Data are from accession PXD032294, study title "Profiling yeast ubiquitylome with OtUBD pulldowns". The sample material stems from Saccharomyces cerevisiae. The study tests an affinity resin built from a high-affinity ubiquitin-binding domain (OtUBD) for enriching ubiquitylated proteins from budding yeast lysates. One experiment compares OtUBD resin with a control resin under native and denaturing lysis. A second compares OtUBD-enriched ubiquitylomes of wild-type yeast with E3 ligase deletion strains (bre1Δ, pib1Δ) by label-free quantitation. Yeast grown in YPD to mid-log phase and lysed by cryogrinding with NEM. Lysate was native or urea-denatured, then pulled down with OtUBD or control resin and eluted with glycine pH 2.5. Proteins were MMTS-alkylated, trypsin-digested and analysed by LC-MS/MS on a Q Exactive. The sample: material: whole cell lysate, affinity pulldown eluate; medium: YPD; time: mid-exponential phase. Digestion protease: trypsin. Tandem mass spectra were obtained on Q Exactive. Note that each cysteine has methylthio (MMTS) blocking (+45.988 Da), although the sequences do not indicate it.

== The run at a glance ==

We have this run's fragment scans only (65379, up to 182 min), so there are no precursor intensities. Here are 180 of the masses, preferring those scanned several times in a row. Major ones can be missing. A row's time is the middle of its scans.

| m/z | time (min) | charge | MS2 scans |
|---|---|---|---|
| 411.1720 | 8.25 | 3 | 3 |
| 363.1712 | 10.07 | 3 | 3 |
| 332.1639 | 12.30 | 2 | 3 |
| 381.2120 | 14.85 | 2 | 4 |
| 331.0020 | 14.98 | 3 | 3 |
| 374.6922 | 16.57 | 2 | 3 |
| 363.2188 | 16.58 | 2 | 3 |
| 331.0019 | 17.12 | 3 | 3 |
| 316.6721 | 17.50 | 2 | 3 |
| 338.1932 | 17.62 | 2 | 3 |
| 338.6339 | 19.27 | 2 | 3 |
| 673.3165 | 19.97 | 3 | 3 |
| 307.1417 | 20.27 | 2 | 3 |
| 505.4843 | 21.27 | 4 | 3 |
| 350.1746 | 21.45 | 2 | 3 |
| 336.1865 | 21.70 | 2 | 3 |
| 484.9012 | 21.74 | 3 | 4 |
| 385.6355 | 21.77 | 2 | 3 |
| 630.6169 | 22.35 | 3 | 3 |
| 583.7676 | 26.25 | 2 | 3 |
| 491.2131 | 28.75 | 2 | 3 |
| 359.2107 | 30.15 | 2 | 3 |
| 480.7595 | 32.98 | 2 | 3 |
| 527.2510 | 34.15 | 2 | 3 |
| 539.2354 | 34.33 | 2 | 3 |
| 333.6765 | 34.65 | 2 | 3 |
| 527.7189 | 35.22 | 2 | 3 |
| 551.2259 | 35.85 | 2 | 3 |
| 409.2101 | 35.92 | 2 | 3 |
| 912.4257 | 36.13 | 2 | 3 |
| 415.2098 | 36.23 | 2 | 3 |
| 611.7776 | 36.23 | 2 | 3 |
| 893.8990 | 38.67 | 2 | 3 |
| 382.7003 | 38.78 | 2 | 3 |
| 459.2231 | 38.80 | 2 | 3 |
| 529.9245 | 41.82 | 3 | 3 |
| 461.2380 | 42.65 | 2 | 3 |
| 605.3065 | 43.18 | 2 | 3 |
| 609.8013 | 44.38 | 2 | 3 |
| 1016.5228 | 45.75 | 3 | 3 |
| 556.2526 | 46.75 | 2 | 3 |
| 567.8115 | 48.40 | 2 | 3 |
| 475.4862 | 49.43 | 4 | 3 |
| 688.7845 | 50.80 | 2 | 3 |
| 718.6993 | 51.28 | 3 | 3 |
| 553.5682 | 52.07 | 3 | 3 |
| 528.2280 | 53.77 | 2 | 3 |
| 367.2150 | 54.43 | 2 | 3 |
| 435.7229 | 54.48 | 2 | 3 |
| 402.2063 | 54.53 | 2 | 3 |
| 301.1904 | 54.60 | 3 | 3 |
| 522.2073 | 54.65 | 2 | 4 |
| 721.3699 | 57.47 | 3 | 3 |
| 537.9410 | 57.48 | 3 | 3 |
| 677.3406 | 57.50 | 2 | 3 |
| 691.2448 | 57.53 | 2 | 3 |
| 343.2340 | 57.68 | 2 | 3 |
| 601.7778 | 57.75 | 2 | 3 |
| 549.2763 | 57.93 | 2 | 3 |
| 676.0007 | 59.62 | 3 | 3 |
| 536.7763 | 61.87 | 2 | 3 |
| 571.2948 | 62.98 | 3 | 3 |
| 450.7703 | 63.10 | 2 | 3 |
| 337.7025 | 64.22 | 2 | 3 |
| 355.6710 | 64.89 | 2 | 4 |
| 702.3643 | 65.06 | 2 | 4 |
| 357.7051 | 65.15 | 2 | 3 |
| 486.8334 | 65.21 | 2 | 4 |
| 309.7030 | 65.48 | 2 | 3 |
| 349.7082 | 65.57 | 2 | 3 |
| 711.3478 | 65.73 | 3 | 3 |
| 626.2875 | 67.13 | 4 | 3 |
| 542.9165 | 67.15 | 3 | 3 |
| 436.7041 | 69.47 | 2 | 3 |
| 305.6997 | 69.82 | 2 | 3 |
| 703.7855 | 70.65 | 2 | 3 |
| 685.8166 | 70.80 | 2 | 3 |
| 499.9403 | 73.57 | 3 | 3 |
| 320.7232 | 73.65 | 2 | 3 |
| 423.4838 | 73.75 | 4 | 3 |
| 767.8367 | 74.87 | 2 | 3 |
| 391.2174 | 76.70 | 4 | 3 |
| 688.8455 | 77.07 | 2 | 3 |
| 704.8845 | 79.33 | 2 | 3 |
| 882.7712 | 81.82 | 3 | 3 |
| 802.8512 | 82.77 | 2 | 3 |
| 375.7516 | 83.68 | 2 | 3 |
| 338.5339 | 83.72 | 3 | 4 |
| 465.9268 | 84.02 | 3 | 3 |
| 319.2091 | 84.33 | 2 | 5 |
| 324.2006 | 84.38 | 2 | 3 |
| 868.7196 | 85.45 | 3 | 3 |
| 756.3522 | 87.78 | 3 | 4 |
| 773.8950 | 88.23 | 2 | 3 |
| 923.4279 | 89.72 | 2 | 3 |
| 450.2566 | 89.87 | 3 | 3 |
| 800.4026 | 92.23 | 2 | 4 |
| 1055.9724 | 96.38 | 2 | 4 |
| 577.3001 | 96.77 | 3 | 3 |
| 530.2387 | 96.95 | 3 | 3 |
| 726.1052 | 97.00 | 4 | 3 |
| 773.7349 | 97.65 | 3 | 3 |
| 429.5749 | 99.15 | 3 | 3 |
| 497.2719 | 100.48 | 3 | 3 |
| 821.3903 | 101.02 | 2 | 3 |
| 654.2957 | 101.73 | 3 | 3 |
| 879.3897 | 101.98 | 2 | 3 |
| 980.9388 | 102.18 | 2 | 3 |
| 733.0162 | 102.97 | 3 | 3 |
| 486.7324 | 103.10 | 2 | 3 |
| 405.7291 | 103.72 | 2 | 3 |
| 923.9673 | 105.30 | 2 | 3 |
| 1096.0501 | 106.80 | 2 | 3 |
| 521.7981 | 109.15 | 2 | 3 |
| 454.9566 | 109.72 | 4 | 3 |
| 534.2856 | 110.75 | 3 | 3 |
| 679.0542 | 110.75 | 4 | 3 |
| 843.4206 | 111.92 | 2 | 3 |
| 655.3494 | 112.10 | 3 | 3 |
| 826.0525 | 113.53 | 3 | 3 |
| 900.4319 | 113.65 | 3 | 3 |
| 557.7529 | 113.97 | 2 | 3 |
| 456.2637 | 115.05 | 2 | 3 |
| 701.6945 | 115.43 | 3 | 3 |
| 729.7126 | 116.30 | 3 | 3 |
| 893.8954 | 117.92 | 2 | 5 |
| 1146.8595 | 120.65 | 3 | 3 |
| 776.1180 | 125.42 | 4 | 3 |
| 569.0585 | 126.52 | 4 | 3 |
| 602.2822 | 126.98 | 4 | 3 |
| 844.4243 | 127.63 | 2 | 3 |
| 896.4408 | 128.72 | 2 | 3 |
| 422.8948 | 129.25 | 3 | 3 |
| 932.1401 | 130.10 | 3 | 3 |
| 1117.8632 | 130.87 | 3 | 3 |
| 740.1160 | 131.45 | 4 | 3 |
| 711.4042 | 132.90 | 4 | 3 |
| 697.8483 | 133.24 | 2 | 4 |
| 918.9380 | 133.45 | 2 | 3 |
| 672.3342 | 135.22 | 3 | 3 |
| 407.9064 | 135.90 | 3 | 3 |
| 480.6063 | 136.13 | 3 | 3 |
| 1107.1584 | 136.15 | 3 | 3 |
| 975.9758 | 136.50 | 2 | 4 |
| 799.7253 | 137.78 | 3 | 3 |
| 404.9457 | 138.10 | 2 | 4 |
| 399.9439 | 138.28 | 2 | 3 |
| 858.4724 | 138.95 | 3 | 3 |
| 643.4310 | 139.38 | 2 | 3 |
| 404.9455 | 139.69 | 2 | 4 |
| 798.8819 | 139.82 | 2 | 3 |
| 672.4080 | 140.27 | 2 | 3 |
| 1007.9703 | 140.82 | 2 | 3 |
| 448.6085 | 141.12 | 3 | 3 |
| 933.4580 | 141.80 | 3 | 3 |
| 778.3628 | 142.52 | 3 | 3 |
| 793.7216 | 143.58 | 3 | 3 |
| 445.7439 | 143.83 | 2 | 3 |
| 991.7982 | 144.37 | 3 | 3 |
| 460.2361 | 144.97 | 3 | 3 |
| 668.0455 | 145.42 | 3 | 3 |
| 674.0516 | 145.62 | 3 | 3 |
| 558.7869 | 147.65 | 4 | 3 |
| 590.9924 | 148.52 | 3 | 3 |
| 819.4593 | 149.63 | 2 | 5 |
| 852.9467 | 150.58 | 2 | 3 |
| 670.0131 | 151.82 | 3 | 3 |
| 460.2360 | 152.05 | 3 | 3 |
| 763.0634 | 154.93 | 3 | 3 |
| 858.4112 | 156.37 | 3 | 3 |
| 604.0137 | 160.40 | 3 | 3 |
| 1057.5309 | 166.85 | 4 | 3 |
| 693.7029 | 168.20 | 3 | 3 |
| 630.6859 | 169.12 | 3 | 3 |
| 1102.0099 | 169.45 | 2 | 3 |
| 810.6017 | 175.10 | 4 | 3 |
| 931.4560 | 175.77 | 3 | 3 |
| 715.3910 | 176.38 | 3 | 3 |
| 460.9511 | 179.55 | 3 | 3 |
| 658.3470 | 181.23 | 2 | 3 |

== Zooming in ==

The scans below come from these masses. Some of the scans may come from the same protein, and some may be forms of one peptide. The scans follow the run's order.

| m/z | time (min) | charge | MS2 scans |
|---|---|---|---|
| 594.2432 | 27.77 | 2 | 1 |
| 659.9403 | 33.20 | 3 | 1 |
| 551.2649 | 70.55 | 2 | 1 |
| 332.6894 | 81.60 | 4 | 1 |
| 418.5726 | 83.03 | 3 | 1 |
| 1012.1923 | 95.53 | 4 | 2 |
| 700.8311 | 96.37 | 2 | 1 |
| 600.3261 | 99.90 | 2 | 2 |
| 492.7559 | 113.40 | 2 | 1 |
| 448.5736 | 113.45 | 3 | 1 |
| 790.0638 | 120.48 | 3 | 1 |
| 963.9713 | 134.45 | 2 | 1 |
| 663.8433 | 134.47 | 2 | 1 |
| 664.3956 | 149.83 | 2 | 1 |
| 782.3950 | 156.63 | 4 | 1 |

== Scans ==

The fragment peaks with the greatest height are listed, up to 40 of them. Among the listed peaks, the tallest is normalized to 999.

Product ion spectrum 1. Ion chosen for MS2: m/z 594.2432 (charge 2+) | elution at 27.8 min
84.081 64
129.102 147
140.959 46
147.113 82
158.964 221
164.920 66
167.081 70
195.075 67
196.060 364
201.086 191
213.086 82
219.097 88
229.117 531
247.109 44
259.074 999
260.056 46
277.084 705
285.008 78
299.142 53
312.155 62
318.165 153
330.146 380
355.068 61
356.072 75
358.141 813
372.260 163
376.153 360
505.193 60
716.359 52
Assigned peaks: no assignments
Rank 1: not identified

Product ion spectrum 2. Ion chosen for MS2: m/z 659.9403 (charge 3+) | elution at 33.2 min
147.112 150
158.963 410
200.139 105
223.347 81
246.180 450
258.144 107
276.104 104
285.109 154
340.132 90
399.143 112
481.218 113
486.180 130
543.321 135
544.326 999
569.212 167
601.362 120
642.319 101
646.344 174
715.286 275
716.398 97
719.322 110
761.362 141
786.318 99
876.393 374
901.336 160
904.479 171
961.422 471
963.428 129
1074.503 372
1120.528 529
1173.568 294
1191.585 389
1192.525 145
Assigned peaks: y1 +K (147.112), y5 (646.344), y6 +D (761.362), y7 +D (876.393), y8 +S (963.428), b3 +HNM(ox) (399.143), b4 +S (486.180), b6 +TQ (715.286), b7 +A (786.318), b8 +D (901.336), y2-NH3 (258.144), b5-H2O (569.212), b5-H2O²⁺ (285.109)
Rank 1: HNM(ox)STQADNSDDEELQK
Confidence in the match: very strong
From: Class E vacuolar protein-sorting machinery protein HSE1 (HSE1, P38753)
Probable second peptide in the scan: KASETSDQNIVK [z=2] - b2 (200.139), y2 (246.180), y5 (601.362), b7 (719.322), b9 (961.422), b10 (1074.503), b11 (1173.568), y11 (1191.585)

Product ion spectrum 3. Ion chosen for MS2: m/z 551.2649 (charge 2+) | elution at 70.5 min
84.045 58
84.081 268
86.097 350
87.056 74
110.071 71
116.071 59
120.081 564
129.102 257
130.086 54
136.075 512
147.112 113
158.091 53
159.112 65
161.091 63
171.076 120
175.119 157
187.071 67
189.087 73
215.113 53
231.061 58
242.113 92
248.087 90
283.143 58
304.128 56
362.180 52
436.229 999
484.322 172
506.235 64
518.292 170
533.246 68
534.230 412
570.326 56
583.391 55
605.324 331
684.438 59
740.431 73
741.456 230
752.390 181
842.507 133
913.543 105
Assigned peaks: y1 +K (147.112), y5 (518.292), y6 +S (605.324), y7 +F (752.390), b2 +EG (187.071), y1-H2O (129.102), y1-NH3 (130.086), imm(E-H2O) (84.045), imm(K-NH3) (84.081), imm(L/I) (86.097), imm(N) (87.056), imm(F) (120.081), imm(Y) (136.075)
Rank 1: EGYFSGSNLK
Confidence in the match: very strong
From: Protein DOP1 (DOP1, Q03921)

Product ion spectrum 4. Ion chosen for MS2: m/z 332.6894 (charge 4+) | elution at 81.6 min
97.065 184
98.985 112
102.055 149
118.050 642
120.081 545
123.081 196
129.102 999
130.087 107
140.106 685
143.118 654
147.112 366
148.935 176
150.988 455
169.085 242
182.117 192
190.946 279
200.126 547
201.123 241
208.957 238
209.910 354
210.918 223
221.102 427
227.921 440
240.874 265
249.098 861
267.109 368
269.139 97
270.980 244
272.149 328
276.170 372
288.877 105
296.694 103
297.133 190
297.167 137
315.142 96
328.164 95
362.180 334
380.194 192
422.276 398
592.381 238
Assigned peaks: y1 +K (147.112), y3 +FK (422.276), y5 +GI (592.381), y5²⁺ (296.694), b2 +EH (267.109), b3 +L (380.194), y1-H2O (129.102), y1-NH3 (130.087), b2-H2O (249.098), b3-H2O (362.180), a1 (102.055), imm(F) (120.081)
Rank 1: EHLENLGIFKK
Confidence in the match: very strong
From: Succinate/fumarate mitochondrial transporter (SFC1, P33303)

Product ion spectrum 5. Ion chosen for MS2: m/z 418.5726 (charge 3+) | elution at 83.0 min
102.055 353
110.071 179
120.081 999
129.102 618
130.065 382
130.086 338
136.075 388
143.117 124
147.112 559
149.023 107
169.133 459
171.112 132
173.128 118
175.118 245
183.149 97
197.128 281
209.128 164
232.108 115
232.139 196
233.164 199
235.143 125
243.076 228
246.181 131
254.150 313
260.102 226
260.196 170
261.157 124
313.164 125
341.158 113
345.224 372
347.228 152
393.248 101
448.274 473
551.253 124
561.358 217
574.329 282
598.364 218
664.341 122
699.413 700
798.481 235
Assigned peaks: y1 +K (147.112), y2 +I (260.196), y3 +S (347.228), y4 +T (448.274), y5 +L (561.358), y1-H2O (129.102), y1-NH3 (130.086), imm(E) (102.055), imm(F) (120.081)
Rank 1: KVFSTELTSIK with an M+1 precursor
Confidence in the match: strong
From: Protein DOP1 (DOP1, Q03921)

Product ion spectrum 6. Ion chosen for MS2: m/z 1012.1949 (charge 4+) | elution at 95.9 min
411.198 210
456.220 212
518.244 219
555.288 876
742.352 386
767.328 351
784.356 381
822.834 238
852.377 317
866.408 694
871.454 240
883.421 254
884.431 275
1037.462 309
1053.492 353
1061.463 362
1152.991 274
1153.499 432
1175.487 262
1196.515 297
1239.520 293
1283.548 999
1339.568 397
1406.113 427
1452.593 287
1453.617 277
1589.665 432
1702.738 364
Assigned peaks: y6 (742.352), y9 +GFD (1061.463), y10 +N (1175.487), y12 +NY (1452.593), y13 +H (1589.665), y14 +L (1702.738), y18²⁺ (1037.462), y22²⁺ (1239.520), b4 (456.220), b5 +V (555.288), b7 +ND (784.356), b8 +V (883.421), b7-NH3 (767.328), b8-NH3 (866.408), b10-H2O (1053.492), b8 13C (884.431)
Rank 1: LNNNVNDVTSYSSASSSTENAADLHNYNGFDEHTEAR with an M+2 precursor
Confidence in the match: moderate
Competing matches: LNNNVNDVTSYSSASSSTEN(deam)AADLHNYNGFDEHTEAR with an M+1 precursor (very weak)
From: Pleiotropic ABC efflux transporter of multiple drugs (PDR5, P33302)

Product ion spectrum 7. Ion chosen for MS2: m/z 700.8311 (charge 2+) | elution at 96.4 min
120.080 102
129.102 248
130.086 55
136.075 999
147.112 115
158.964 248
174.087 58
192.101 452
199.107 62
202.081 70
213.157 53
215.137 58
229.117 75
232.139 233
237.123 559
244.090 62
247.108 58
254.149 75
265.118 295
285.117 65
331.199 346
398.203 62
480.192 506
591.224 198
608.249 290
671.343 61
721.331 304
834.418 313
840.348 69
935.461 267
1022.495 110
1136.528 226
Assigned peaks: y1 +K (147.112), y3 +PS (331.199), y4 +C (480.192), y5 +Q (608.249), y6 +I (721.331), y7 +L (834.418), y8 +T (935.461), y9 +S (1022.495), y10 +N (1136.528), b2 +YT (265.118), y1-H2O (129.102), y1-NH3 (130.086), y5-NH3 (591.224), b2-H2O (247.108), a2 (237.123), int(NS-CO) (174.087), int(NS) (202.081), int(TL) (215.137), imm(Y) (136.075)
Rank 1: YTNSTLIQCPSK
Confidence in the match: very strong
From: Transaminated amino acid decarboxylase (ARO10, Q06408)

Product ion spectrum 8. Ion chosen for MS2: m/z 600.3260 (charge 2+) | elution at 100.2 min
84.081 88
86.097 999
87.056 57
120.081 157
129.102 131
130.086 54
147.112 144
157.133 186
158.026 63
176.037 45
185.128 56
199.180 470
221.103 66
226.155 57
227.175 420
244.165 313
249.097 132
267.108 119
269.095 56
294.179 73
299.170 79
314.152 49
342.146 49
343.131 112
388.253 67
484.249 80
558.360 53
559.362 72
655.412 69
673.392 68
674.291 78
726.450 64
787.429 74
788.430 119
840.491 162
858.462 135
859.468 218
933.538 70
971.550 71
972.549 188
Compared with scan 4, the neutral mass is about 128.09 Da lighter. The peaks in common include that scan's b2 and y1. Shifted by that mass: that scan's y3 to 294.179 (y2 here).
Assigned peaks: y1 +K (147.112), y2 +F (294.179), y8 (933.538), b2 +EH (267.108), y1-H2O (129.102), y1-NH3 (130.086), b2-H2O (249.097), imm(K-NH3) (84.081), imm(L/I) (86.097), imm(N) (87.056), imm(F) (120.081)
Rank 1: EHLENLGIFK
Confidence in the match: strong
From: Succinate/fumarate mitochondrial transporter (SFC1, P33303)

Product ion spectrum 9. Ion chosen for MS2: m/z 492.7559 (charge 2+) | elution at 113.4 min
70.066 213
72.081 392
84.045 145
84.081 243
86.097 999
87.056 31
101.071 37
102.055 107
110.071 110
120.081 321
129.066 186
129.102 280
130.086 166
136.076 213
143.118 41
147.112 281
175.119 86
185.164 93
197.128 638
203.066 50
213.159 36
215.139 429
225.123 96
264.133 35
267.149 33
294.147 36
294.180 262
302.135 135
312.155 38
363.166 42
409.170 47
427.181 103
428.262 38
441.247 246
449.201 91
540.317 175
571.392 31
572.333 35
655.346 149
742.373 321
Assigned peaks: y1 +K (147.112), y2 +F (294.180), y3 +F (441.247), y4 +V (540.317), y5 +D (655.346), y6 +S (742.373), y1-H2O (129.102), y1-NH3 (130.086), b2-H2O (225.123), b3-H2O (312.155), b4-H2O (427.181), a1 (102.055), a2 (215.139), int(SD) (203.066), int(SDV) (302.135), int(SDVF) (449.201), imm(V) (72.081), imm(E-H2O) (84.045), imm(K-NH3) (84.081), imm(L/I) (86.097), imm(F) (120.081)
Rank 1: EISDVFFK
Confidence in the match: very strong
From: Protein DOP1 (DOP1, Q03921)

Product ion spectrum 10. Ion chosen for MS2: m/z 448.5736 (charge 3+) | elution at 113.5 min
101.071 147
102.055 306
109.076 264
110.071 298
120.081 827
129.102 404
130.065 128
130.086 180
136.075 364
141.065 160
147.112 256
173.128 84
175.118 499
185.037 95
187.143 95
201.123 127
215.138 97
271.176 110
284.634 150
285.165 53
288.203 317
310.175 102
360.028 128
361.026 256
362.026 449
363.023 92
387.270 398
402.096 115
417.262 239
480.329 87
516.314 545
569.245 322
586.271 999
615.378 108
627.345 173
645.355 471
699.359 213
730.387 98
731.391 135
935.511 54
Assigned peaks: y1 +R (175.118), y2 +I (288.203), y3 +V (387.270), y4 +E (516.314), y5 +E (645.355), b2 +QR (285.165), b4 +WD (586.271), b5 +I (699.359), y2-NH3 (271.176), y5-H2O (627.345), b4-NH3 (569.245), b4-H2O²⁺ (284.634), a1 (101.071), imm(E) (102.055)
Rank 1: QRWDIEEVIR
Confidence in the match: very strong
From: Serine palmitoyltransferase 2 (LCB2, P40970)

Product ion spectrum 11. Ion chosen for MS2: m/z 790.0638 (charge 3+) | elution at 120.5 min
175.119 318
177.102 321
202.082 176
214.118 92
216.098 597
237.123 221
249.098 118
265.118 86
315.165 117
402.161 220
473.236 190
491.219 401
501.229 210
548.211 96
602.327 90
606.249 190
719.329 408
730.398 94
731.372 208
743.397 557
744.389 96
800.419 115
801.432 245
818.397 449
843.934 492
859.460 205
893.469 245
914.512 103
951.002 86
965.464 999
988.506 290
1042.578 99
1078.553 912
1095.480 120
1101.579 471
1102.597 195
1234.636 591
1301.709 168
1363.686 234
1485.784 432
Assigned peaks: y1 +R (175.119), y5 (602.327), y6 +E (731.372), y7 +K (859.460), y8 +E (988.506), y9 +L (1101.579), y11 +SI (1301.709), y13 +PS (1485.784), y13²⁺ (743.397), y14²⁺ +N (800.419), y15²⁺ +S (843.934), y16²⁺ +V (893.469), a2 (177.102), int(TNV) (315.165), int(EKEN) (501.229)
Rank 1: GFYTNVSNPSSILEKENIAER
Confidence in the match: very strong
From: Protein DOP1 (DOP1, Q03921)

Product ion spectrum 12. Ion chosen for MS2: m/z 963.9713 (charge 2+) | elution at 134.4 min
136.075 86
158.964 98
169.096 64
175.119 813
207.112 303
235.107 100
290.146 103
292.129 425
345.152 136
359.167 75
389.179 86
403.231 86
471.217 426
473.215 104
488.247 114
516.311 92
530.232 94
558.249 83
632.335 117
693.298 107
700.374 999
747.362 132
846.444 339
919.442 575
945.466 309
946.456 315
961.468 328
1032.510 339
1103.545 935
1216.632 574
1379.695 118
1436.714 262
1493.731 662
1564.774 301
Assigned peaks: y1 +R (175.119), y2 +D (290.146), y3 +I (403.231), y4 +I (516.311), y6 +QW(ox) (846.444), y7 +D (961.468), y8 +A (1032.510), y9 +A (1103.545), y10 +I (1216.632), y11 +Y (1379.695), y12 +G (1436.714), y13 +G (1493.731), y14 +A (1564.774), b2 +SF (235.107), b3 +G (292.129), y5-H2O (700.374), b4-H2O (345.152), b6-H2O (473.215), b7-H2O (530.232), b8-H2O (693.298), a2 (207.112), imm(Y) (136.075)
Rank 1: SFGAAGGYIAADQW(ox)IIDR
Confidence in the match: moderate
From: Serine palmitoyltransferase 2 (LCB2, P40970), if the peptide is right

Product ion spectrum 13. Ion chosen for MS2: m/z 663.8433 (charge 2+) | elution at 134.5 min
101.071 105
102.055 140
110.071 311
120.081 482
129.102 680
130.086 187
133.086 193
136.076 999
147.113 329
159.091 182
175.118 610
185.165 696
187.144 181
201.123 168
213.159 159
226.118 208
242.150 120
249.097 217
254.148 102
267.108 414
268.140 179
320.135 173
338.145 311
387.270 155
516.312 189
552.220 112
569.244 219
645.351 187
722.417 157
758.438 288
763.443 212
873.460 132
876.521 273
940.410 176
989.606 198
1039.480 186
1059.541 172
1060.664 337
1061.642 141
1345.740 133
Against scan 10, the neutral mass is about 17.03 Da lighter. Shared peaks include that scan's y1, y3, y4 and y5. Shifted by that mass: scan 10's b2 to 268.140, b4 to 569.244.
Assigned peaks: y1 +R (175.118), y3 +VI (387.270), y4 +E (516.312), y5 +E (645.351), y6 +I (758.438), y7 +D (873.460), y8 +W (1059.541), b2 +(pyro)-QR (268.140), b4 +WD (569.244), b7 +IEE (940.410), b8 +V (1039.480), b4-NH3 (552.220), imm(Q) (101.071), imm(E) (102.055), imm(W) (159.091)
Rank 1: (pyro)-QRWDIEEVIR
Confidence in the match: very strong
From: Serine palmitoyltransferase 2 (LCB2, P40970)

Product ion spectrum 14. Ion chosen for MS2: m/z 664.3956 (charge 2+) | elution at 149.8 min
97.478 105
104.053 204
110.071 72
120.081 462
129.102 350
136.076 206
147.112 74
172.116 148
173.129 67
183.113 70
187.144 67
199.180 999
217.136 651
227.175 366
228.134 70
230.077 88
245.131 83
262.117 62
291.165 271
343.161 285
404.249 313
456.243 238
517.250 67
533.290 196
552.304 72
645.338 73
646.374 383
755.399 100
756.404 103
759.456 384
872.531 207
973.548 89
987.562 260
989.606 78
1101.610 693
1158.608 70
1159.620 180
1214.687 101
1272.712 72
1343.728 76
Assigned peaks: y1 +K (147.112), y3 +GS (291.165), y4 +I (404.249), y5 +E (533.290), y6 +L (646.374), y7 +L (759.456), y8 +L (872.531), y9 +D (987.562), y10 +N (1101.610), y11 +L (1214.687), b2 +IL (227.175), b4 +ND (456.243), y1-H2O (129.102), b5-NH3 (552.304), a2 (199.180), int(LN) (228.134), int(ND) (230.077), int(LND) (343.161)
Rank 1: ILNDLLLEIGSK
Confidence in the match: very strong
From: Protein DOP1 (DOP1, Q03921)

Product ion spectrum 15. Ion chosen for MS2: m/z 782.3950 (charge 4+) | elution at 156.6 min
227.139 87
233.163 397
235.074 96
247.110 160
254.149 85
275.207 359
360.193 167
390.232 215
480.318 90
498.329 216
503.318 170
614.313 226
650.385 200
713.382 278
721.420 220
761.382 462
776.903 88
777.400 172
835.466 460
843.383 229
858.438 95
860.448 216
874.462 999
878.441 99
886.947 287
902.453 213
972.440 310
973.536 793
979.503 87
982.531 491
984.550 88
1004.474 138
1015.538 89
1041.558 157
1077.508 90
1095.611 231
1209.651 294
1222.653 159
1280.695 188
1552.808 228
Assigned peaks: y2 +KK (275.207), y3 +D (390.232), y4 +L (503.318), y5 +F (650.385), y6 +A (721.420), y7 +N (835.466), y8 +F (982.531), y9 +L (1095.611), y10 +N (1209.651), y11 +A (1280.695), y14 +GTN (1552.808), y14²⁺ (776.903), y15²⁺ +Y (858.438), y16²⁺ +G (886.947), y19²⁺ +FSM(ox) (1077.508), b7 (761.382), b8 +L (874.462), b9 +V (973.536), y16-NH3²⁺ (878.441), a2 (233.163), int(SM(ox)) (235.074)
Rank 1: FIGKEDALVFSM(ox)GYGTNANLFNAFLDKK
Confidence in the match: very strong
From: Serine palmitoyltransferase 2 (LCB2, P40970)

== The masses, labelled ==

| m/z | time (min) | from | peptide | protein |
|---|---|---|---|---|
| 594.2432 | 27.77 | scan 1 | not assigned | - |
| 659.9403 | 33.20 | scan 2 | HNM(ox)STQADNSDDEELQK | HSE1 |
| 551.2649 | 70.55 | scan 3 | EGYFSGSNLK | DOP1 |
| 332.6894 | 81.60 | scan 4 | EHLENLGIFKK | SFC1 |
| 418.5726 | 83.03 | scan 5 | KVFSTELTSIK with an M+1 precursor | DOP1 |
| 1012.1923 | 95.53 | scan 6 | LNNNVNDVTSYSSASSSTENAADLHNYNGFDEHTEAR with an M+2 precursor (uncertain) | PDR5 |
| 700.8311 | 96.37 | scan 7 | YTNSTLIQCPSK | ARO10 |
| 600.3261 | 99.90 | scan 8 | EHLENLGIFK | SFC1 |
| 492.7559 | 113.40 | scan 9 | EISDVFFK | DOP1 |
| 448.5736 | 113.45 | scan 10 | QRWDIEEVIR | LCB2 |
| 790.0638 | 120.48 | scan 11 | GFYTNVSNPSSILEKENIAER | DOP1 |
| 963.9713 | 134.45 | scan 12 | SFGAAGGYIAADQW(ox)IIDR (uncertain) | LCB2, if the peptide is right |
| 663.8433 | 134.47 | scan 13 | (pyro)-QRWDIEEVIR | LCB2 |
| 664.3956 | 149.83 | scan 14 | ILNDLLLEIGSK | DOP1 |
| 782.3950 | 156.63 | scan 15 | FIGKEDALVFSM(ox)GYGTNANLFNAFLDKK | LCB2 |

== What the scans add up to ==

- Scans 3, 5, 9, 11 and 14: 5 peptides of Protein DOP1 (DOP1, Q03921). These scans cover residues 567-587, 855-865, 1069-1078, 1314-1321 and 1449-1460 of its 1698 residues.
- Scans 4 and 8: 2 peptides of Succinate/fumarate mitochondrial transporter (SFC1, P33303). These scans cover residues 302-312 of its 322 residues.
- Scans 10, 13 and 15: 2 peptides of Serine palmitoyltransferase 2 (LCB2, P40970). These scans cover residues 213-240 and 538-547 of its 561 residues. Scan 12 may belong here too.